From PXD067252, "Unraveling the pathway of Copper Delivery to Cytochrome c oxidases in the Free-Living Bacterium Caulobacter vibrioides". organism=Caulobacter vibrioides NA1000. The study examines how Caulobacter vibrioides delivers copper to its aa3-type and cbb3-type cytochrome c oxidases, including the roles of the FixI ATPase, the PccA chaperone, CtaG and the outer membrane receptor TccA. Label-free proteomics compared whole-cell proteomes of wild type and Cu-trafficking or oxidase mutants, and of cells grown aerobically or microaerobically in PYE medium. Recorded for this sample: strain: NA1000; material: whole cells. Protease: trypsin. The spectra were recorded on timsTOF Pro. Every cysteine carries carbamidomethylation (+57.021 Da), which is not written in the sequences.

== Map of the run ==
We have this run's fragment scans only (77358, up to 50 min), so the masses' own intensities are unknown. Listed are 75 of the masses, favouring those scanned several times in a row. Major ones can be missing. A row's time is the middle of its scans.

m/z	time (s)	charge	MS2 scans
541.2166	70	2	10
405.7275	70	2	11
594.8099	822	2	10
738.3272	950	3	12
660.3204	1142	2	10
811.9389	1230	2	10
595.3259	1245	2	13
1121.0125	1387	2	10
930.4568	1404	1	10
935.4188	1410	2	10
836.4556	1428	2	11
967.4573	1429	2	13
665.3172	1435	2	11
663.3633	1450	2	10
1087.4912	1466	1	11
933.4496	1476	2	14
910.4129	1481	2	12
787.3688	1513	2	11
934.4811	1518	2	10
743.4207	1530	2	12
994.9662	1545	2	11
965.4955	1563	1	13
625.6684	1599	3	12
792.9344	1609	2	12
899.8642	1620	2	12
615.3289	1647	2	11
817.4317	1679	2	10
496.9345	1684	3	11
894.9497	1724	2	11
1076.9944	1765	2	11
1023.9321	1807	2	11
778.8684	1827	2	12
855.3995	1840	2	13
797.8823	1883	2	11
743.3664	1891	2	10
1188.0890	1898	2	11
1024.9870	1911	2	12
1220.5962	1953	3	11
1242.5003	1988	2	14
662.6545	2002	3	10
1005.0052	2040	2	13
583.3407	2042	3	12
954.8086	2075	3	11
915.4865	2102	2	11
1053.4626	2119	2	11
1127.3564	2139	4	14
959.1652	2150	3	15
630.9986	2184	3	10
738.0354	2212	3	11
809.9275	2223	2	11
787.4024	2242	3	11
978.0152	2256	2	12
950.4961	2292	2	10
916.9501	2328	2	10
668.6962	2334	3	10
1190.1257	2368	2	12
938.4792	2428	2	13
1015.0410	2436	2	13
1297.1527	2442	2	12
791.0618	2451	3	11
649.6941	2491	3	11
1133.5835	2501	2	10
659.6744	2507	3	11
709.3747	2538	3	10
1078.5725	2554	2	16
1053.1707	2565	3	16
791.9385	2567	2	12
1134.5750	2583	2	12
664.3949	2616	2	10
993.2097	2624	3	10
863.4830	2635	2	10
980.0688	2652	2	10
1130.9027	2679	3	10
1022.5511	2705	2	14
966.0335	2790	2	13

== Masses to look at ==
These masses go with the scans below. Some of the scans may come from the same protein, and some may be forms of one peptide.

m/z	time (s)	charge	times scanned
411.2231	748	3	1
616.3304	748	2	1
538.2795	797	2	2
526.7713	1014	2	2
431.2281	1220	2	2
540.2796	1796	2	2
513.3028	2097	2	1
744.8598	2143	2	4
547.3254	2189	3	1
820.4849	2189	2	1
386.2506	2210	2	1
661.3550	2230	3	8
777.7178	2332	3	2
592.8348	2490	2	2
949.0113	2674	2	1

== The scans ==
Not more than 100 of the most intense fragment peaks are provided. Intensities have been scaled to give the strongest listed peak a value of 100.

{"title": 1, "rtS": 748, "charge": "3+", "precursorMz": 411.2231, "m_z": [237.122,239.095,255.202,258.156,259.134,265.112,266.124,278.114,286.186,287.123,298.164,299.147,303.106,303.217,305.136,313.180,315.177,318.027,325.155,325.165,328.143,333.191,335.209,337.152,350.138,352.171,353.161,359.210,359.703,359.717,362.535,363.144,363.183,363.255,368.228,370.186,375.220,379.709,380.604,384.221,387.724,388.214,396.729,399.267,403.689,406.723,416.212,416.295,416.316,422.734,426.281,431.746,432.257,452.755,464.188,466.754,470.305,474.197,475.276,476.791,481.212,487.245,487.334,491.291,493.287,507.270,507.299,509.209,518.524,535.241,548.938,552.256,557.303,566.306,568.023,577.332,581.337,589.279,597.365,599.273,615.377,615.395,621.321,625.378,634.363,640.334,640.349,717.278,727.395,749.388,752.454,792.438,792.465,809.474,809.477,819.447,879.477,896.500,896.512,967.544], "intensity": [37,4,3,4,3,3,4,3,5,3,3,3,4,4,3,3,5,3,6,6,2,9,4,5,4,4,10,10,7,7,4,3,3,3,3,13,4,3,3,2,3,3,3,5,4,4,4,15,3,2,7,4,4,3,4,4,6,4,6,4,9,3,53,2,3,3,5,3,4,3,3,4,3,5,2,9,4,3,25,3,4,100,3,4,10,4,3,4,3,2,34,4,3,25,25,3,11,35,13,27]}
Best match: TYASGHQALKR (99%)
Peak assignments:
303.22	y2+
416.30	y3+
487.33	y4+
615.40	y5+
752.45	y6+
809.47	y7+
896.51	y8+
967.54	y9+
286.19	y2-NH3+
399.27	y3-NH3+
470.31	y4-NH3+
792.44	y7-NH3+
396.73	y7-NH3++
879.48	y8-NH3+
475.28	y9-H2O++
557.30	y10-NH3++
237.12	a2+
266.12	internal HQ

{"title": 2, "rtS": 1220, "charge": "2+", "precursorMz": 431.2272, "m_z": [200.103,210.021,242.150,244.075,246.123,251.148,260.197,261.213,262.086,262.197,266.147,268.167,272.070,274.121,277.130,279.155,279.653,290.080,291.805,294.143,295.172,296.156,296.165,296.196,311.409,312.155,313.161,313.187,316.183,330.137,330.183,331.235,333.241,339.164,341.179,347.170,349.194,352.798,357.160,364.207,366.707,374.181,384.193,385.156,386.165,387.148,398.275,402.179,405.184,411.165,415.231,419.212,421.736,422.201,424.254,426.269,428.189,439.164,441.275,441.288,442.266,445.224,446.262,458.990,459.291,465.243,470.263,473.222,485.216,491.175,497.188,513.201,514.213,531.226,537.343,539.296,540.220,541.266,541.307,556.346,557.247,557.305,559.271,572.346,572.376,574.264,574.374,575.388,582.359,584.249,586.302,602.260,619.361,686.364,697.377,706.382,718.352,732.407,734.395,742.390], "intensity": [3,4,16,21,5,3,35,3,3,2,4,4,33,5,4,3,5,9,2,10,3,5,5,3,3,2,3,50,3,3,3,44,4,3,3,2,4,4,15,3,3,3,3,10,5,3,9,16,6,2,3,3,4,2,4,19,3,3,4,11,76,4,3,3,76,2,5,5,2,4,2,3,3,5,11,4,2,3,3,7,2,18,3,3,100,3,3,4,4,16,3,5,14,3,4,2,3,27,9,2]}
Best match: ECIQAIK (98%)
Peak assignments:
260.20	y2+
331.24	y3+
459.29	y4+
572.38	y5+
732.41	y6+
366.71	y6++
290.08	b2+
531.23	b4+
602.26	b5+
442.27	y4-NH3+
272.07	b2-H2O+
385.16	b3-H2O+
584.25	b5-H2O+
262.09	a2+
574.26	a5+
200.10	internal QA
242.15	internal IQ
274.12	internal CI
313.19	internal IQA
402.18	internal CIQ
426.27	internal IQAI

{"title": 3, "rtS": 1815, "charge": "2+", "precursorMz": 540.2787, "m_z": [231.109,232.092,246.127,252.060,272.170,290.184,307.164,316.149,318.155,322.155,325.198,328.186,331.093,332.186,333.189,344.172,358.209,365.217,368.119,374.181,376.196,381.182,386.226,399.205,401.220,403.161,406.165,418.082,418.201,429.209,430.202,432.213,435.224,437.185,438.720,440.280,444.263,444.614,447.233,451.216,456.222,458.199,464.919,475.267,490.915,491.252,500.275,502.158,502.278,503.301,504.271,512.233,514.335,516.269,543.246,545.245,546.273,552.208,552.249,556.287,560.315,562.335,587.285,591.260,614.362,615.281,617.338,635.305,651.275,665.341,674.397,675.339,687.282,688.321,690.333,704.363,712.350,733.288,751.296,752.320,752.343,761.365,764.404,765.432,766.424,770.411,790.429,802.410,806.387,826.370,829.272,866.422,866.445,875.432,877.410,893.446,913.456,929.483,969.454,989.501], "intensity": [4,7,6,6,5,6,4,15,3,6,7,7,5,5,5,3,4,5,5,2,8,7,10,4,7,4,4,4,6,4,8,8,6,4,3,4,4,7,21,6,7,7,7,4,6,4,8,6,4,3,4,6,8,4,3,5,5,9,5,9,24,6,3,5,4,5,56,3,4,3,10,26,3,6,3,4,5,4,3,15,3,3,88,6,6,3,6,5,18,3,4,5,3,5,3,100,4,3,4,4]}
Best match: SVEFGLNASR (99%)
Peak assignments:
333.19	y3+
447.23	y4+
560.32	y5+
617.34	y6+
764.40	y7+
893.45	y8+
316.15	b3+
430.20	y4-NH3+
875.43	y8-H2O+
438.72	y8-NH3++

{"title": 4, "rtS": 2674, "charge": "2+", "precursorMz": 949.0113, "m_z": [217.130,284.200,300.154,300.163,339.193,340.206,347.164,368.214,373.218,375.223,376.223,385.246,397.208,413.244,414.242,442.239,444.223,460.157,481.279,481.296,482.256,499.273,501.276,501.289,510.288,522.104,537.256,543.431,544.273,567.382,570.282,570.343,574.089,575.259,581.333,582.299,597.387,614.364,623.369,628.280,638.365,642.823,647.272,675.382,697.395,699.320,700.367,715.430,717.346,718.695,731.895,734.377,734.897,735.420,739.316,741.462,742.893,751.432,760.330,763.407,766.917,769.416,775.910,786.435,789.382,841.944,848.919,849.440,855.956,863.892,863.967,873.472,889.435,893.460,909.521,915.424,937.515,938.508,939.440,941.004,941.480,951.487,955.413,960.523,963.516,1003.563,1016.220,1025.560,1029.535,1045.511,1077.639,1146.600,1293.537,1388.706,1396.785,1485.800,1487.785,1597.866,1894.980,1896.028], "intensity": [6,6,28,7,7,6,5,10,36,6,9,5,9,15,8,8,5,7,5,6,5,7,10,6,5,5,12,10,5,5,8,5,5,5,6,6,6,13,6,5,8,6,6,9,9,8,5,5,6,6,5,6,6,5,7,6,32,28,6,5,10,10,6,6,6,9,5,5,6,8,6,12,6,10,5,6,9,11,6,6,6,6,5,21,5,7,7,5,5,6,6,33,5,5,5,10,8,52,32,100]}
Best match: GIELPLQWSSATLQPTR (99%)
Peak assignments:
373.22	y3+
501.28	y4+
614.36	y5+
786.44	y7+
873.47	y8+
960.52	y9+
1146.60	y10+
742.89	y13++
1597.87	y14+
863.97	y15++
300.15	b3+
413.24	b4+
510.29	b5+
623.37	b6+
751.43	b7+
937.52	b8+
697.40	y6-H2O+
769.42	y7-NH3+
734.38	y13-NH3++
385.25	a4+
909.52	a8+

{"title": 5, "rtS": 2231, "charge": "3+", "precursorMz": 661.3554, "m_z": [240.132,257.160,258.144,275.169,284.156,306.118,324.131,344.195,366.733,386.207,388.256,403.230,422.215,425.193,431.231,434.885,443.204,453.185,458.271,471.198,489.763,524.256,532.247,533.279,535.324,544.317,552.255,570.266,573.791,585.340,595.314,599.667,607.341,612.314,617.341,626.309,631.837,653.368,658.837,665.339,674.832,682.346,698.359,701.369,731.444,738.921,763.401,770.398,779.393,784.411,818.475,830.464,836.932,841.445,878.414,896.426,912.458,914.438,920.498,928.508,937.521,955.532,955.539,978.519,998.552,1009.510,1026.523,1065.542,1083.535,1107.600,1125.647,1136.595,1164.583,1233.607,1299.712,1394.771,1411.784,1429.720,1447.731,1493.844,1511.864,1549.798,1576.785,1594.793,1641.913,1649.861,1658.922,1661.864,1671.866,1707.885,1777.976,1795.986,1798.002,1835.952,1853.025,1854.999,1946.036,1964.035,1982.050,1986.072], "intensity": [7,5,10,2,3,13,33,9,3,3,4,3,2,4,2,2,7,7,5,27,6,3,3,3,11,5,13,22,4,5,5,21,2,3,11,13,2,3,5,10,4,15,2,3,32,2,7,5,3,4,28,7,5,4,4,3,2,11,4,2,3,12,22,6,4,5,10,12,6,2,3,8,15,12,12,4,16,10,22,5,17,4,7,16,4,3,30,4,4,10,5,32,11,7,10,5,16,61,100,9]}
Best match: EGHFVLSSGLHSPVFLQK (99%)
Peak assignments:
275.17	y2+
388.26	y3+
535.32	y4+
731.44	y6+
818.48	y7+
955.54	y8+
1125.65	y10+
1299.71	y12+
1511.86	y14+
1658.92	y15+
1795.99	y16+
1853.03	y17+
324.13	b3+
471.20	b4+
570.27	b5+
914.44	b9+
1164.58	b11+
626.31	b12++
674.83	b13++
1447.73	b14+
1594.79	b15+
1707.89	b16+
1835.95	b17+
257.16	y2-H2O+
258.14	y2-NH3+
937.52	y8-H2O+
1394.77	y13-H2O+
1493.84	y14-H2O+
1641.91	y15-NH3+
1777.98	y16-H2O+
306.12	b3-H2O+
453.19	b4-H2O+
552.26	b5-H2O+
665.34	b6-H2O+
896.43	b9-H2O+
1009.51	b10-H2O+
573.79	b11-H2O++
1233.61	b12-H2O+
1429.72	b14-H2O+
1576.79	b15-H2O+
443.20	a4+
1982.05	prec+
344.20	internal PVF
431.23	internal SPVF
585.34	internal PVFLQ

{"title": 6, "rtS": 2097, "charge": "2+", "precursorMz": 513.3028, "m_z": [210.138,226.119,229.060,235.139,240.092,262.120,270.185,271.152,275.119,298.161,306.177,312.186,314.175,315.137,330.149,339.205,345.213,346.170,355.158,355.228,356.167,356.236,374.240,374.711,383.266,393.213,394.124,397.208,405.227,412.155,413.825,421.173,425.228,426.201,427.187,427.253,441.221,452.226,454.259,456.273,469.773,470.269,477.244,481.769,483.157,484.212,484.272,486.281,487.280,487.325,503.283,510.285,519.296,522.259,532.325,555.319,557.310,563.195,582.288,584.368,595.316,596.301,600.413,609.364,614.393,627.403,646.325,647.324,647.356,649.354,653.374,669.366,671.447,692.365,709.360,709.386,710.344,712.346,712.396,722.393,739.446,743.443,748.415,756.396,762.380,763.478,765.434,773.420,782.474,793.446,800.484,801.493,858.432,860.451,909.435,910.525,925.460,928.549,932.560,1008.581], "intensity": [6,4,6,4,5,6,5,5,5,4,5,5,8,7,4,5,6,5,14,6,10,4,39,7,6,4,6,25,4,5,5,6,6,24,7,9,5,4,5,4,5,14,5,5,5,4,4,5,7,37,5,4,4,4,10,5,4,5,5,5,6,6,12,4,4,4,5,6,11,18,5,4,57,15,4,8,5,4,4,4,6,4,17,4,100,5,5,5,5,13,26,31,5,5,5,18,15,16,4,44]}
Best match: PQEAIIGVAK (99%)
Peak assignments:
374.24	y4+
487.33	y5+
600.41	y6+
671.45	y7+
800.48	y8+
928.55	y9+
226.12	b2+
355.16	b3+
426.20	b4+
709.39	b7+
782.47	y8-H2O+
910.53	y9-H2O+
522.26	b5-NH3+
692.37	b7-NH3+
383.27	internal IIGV
427.25	internal EAII

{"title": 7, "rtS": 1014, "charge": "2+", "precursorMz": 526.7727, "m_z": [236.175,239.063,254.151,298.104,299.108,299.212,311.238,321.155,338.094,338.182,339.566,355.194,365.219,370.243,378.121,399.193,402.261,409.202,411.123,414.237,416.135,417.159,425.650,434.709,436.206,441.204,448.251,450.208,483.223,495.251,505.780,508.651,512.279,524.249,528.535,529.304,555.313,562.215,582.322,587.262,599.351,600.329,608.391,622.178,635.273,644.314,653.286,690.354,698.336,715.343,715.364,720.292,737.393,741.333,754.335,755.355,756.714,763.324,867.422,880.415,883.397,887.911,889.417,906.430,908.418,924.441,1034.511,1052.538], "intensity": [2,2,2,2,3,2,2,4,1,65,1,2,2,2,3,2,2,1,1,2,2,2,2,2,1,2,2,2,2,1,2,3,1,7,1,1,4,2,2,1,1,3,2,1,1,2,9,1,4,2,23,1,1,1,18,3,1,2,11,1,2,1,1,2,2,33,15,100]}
Best match: KGLTEADYR (99%)
Peak assignments:
338.18	y2+
524.25	y4+
653.29	y5+
754.34	y6+
867.42	y7+
924.44	y8+
299.21	b3+
529.30	b5+
600.33	b6+
715.36	b7+
321.16	y2-NH3+
635.27	y5-H2O+
906.43	y8-H2O+
512.28	b5-NH3+
582.32	b6-H2O+
698.34	b7-NH3+
1052.54	prec+
417.16	internal TEAD

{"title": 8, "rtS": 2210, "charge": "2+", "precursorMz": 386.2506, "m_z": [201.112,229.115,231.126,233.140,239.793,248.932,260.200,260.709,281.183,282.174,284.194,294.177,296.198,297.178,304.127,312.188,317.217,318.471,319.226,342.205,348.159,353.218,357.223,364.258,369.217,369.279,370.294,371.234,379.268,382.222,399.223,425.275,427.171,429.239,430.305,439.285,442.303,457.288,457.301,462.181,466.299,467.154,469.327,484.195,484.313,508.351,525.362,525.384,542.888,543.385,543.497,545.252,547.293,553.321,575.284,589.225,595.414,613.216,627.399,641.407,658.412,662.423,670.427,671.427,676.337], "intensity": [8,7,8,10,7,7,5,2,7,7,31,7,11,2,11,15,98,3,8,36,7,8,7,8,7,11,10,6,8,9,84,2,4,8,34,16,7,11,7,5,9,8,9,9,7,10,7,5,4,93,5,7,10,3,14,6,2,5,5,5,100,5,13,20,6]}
Best match: LDLIGIK (98%)
Peak assignments:
260.20	y2+
317.22	y3+
430.31	y4+
543.39	y5+
658.41	y6+
229.12	b2+
342.21	b3+
399.22	internal DLIG

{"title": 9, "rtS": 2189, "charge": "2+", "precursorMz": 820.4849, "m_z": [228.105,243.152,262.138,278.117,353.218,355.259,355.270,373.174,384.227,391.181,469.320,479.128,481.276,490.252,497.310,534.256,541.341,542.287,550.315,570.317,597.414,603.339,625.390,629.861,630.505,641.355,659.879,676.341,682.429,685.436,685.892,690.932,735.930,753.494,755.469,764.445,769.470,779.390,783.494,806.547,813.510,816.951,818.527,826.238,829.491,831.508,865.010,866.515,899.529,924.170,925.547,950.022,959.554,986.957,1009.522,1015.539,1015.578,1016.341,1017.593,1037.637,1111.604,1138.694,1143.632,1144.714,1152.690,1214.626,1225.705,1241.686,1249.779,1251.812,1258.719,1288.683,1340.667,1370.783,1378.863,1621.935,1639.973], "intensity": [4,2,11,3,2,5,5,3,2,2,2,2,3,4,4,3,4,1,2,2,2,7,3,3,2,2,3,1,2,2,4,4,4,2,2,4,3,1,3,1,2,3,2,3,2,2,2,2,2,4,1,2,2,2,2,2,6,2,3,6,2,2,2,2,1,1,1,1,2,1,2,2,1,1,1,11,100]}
Best match: IGVINKGEIILVEDK (99%)
Peak assignments:
262.14	y2+
391.18	y3+
490.25	y4+
603.34	y5+
829.49	y7+
1015.58	y9+
1370.78	y12+
685.89	y12++
497.31	b5+
682.43	b7+
1037.64	b10+
1249.78	b12+
625.39	b12++
373.17	y3-H2O+

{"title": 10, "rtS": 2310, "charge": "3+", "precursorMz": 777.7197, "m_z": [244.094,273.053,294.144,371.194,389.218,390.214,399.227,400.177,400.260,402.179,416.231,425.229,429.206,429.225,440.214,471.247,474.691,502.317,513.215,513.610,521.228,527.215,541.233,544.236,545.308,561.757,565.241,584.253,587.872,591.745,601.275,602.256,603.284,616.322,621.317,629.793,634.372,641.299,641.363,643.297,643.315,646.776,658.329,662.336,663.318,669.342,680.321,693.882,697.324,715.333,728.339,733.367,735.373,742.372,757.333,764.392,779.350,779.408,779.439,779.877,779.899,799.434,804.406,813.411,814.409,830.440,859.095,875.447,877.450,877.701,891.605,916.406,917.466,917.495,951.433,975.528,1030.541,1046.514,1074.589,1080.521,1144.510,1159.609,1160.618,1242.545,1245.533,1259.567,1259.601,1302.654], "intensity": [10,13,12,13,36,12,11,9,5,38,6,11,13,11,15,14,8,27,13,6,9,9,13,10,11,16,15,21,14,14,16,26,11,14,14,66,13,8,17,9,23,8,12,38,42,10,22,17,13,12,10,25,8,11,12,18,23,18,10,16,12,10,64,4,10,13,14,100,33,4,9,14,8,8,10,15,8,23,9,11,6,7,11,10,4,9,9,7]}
Best match: ECIQAIKDAGGDVVAAACIVDR (90%)
Peak assignments:
389.22	y3+
662.34	y5+
733.37	y6+
804.41	y7+
875.45	y8+
1302.65	y13+
602.26	b5+
715.33	b6+
629.79	b12++
764.39	b15++
429.23	y8-H2O++
643.32	y13-NH3++
513.22	b4-H2O+
584.25	b5-H2O+
697.32	b6-H2O+
244.09	internal DAG
371.19	internal GDVV

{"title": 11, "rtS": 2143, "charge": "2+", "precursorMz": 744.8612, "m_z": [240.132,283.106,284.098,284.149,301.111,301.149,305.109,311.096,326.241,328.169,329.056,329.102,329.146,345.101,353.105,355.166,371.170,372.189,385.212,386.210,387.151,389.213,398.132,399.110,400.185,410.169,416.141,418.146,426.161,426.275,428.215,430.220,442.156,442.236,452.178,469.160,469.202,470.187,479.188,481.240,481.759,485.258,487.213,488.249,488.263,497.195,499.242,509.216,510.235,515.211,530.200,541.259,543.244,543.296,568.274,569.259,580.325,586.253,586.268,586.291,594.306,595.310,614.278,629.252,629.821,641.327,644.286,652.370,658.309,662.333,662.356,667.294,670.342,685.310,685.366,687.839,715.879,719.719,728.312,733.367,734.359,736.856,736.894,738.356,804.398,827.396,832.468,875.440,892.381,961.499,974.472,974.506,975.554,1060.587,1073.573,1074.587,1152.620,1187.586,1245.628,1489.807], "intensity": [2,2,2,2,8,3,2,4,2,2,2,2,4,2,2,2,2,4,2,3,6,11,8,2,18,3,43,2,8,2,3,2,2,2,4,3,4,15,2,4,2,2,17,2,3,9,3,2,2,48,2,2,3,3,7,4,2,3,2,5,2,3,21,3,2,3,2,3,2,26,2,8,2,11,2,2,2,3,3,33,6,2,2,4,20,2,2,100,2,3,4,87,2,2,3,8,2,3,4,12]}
Relative to scan 10, the neutral mass is about 842.43 Da lighter. The peaks in common include scan 10's y3+, y5+, y6+, y7+ and y8+.
Best match: DAGGDVVAAACIVDR (99%)
Peak assignments:
389.21	y3+
662.33	y5+
733.37	y6+
804.40	y7+
875.44	y8+
974.51	y9+
1073.57	y10+
1245.63	y12+
301.11	b4+
416.14	b5+
515.21	b6+
614.28	b7+
685.31	b8+
827.40	b10+
372.19	y3-NH3+
586.29	y11-NH3++
283.11	b4-H2O+
398.13	b5-H2O+
497.20	b6-H2O+
667.29	b8-H2O+
738.36	b9-H2O+
487.21	a6+
329.15	internal GGDV

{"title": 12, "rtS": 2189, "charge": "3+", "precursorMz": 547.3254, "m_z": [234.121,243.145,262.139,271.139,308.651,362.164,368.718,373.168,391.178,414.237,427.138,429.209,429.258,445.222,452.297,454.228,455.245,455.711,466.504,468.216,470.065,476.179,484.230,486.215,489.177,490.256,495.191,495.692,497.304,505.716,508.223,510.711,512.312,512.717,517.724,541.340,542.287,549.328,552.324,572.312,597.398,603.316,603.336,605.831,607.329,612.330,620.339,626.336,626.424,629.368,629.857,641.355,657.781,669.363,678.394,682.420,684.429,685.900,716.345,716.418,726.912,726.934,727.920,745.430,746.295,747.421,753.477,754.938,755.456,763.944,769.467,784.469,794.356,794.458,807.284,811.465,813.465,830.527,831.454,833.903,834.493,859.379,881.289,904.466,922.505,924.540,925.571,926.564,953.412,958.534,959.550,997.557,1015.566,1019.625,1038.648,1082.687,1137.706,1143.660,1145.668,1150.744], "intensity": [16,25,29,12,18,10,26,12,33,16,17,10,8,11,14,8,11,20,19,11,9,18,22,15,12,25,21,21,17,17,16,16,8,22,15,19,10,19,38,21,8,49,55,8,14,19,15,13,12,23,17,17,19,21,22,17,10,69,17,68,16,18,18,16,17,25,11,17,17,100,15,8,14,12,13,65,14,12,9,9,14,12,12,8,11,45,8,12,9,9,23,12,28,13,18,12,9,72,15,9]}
The same neutral mass as scan 9, at another charge and at about the same time. Recurring here: that scan's b5+, b7+, y2+, y3+, y4+, y5+, y9+ and y12++.
Best match: IGVINKGEIILVEDK (99%)
Peak assignments:
262.14	y2+
391.18	y3+
490.26	y4+
603.34	y5+
716.42	y6+
958.53	y8+
1015.57	y9+
1143.66	y10+
629.37	y11++
685.90	y12++
763.94	y14++
497.30	b5+
682.42	b7+
811.47	b8+
924.54	b9+
747.42	b14++
373.17	y3-H2O+
997.56	y9-H2O+
620.34	y11-H2O++
726.91	y13-NH3++
754.94	y14-H2O++
1019.63	b10-H2O+
429.21	internal NKGE

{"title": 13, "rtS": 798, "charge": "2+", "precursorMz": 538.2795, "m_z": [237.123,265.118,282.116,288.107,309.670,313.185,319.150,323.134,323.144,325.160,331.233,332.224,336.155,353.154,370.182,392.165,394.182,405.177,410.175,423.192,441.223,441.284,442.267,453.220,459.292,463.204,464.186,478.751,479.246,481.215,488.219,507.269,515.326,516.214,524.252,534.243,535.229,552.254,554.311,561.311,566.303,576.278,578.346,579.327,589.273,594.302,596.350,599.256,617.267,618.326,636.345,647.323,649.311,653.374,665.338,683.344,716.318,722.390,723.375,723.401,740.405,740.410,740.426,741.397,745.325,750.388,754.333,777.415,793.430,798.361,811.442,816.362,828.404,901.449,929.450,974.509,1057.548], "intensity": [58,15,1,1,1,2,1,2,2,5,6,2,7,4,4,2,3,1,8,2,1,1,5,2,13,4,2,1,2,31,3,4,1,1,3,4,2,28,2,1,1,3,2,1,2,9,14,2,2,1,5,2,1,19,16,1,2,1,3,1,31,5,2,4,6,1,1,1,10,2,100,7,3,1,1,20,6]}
Against scan 1, this peptide measures about 156.10 Da lighter. Moved by the same mass: scan 1's y4+ to 331.23 (y3+ here), y5+ to 459.29 (y4+ here), y6+ to 596.35 (y5+ here), y7+ to 653.37 (y6+ here), y8+ to 740.41 (y7+ here).
Best match: TYASGHQALK (99%)
Peak assignments:
331.23	y3+
459.29	y4+
596.35	y5+
653.37	y6+
740.41	y7+
811.44	y8+
974.51	y9+
265.12	b2+
336.16	b3+
423.19	b4+
617.27	b6+
745.33	b7+
816.36	b8+
929.45	b9+
441.28	y4-H2O+
442.27	y4-NH3+
579.33	y5-NH3+
636.35	y6-NH3+
722.39	y7-H2O+
723.38	y7-NH3+
793.43	y8-H2O+
478.75	y9-H2O++
479.25	y9-NH3++
405.18	b4-H2O+
599.26	b6-H2O+
237.12	a2+
589.27	a6+
901.45	a9+
313.19	internal QAL
323.14	internal GHQ
353.15	internal ASGH
394.18	internal GHQA
410.18	internal SGHQ

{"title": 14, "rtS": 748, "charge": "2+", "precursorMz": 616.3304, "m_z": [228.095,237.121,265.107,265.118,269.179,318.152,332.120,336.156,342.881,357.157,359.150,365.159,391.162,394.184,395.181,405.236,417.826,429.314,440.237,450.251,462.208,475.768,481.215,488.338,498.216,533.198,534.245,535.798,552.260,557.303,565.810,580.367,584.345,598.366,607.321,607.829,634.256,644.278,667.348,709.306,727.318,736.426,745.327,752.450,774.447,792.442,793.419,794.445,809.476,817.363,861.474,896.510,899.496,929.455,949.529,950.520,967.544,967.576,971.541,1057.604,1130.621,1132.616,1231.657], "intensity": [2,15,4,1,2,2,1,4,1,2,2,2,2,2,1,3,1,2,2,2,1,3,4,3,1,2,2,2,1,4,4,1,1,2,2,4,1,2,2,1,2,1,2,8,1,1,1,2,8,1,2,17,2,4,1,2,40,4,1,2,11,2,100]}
The same neutral mass as scan 1, at another charge and at about the same time. Shared peaks include scan 1's y6+, y7+, y8+ and y9+.
Best match: TYASGHQALKR (99%)
Peak assignments:
752.45	y6+
809.48	y7+
405.24	y7++
896.51	y8+
967.54	y9+
1130.62	y10+
565.81	y10++
265.12	b2+
336.16	b3+
745.33	b7+
929.46	b9+
598.37	y5-NH3+
792.44	y7-NH3+
440.24	y8-NH3++
949.53	y9-H2O+
950.52	y9-NH3+
475.77	y9-NH3++
557.30	y10-NH3++
727.32	b7-H2O+
237.12	a2+
607.32	prec-H2O++
607.83	prec-NH3++
1231.66	prec+
394.18	internal GHQA

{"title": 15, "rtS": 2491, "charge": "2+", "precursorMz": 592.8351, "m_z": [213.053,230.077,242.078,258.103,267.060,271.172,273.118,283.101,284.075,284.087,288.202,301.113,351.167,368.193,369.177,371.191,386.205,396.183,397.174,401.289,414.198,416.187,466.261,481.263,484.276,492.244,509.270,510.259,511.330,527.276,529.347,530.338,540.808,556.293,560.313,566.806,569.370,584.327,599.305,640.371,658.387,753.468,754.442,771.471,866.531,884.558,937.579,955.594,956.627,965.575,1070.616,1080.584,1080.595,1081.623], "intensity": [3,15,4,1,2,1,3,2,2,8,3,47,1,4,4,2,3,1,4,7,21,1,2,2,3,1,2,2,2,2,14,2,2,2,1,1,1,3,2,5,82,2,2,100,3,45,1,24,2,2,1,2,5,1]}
Best match: NDALIEQILR (99%)
Peak assignments:
288.20	y2+
401.29	y3+
529.35	y4+
658.39	y5+
771.47	y6+
884.56	y7+
955.59	y8+
1070.62	y9+
230.08	b2+
301.11	b3+
414.20	b4+
527.28	b5+
271.17	y2-NH3+
511.33	y4-H2O+
640.37	y5-H2O+
753.47	y6-H2O+
754.44	y6-NH3+
937.58	y8-H2O+
213.05	b2-NH3+
283.10	b3-H2O+
284.09	b3-NH3+
396.18	b4-H2O+
397.17	b4-NH3+
509.27	b5-H2O+
510.26	b5-NH3+
273.12	a3+
386.21	a4+
584.33	prec-NH3++
371.19	internal IEQ
484.28	internal LIEQ

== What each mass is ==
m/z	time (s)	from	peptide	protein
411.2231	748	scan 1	TYASGHQALKR	ABC transporter ATP-binding protein (A0A0H3CCD9)
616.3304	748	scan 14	TYASGHQALKR	ABC transporter ATP-binding protein (A0A0H3CCD9)
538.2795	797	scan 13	TYASGHQALK	ABC transporter ATP-binding protein (A0A0H3CCD9)
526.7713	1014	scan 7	KGLTEADYR	Methionine synthase (A0A0H3CBH9)
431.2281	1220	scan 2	ECIQAIK	pyrE
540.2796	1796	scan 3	SVEFGLNASR	malA
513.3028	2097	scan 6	PQEAIIGVAK	malA
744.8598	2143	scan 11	DAGGDVVAAACIVDR	pyrE
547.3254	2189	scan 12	IGVINKGEIILVEDK	ABC transporter ATP-binding protein (A0A0H3CCD9)
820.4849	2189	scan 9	IGVINKGEIILVEDK	ABC transporter ATP-binding protein (A0A0H3CCD9)
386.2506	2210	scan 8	LDLIGIK	malA
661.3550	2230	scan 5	EGHFVLSSGLHSPVFLQK	pyrE
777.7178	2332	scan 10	ECIQAIKDAGGDVVAAACIVDR	pyrE
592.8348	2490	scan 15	NDALIEQILR	ABC transporter ATP-binding protein (A0A0H3CCD9)
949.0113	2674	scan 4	GIELPLQWSSATLQPTR	malA

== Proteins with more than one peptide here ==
- Scans 1, 9, 12, 13, 14 and 15: 4 peptides of ABC transporter ATP-binding protein (CCNA_03483, A0A0H3CCD9). These scans cover residues 19-29, 117-126 and 210-224 of its 314 residues.
- Scans 2, 5, 10 and 11: 4 peptides of Orotate phosphoribosyltransferase (pyrE, B8H621). These scans cover residues 18-35 and 127-148 of its 194 residues.
- Scans 3, 4, 6 and 8: 4 peptides of TonB-dependent maltose outer membrane transporter malA (malA, A0A0H3C8W8). These scans cover residues 303-319, 473-482 and 511-527 of its 921 residues.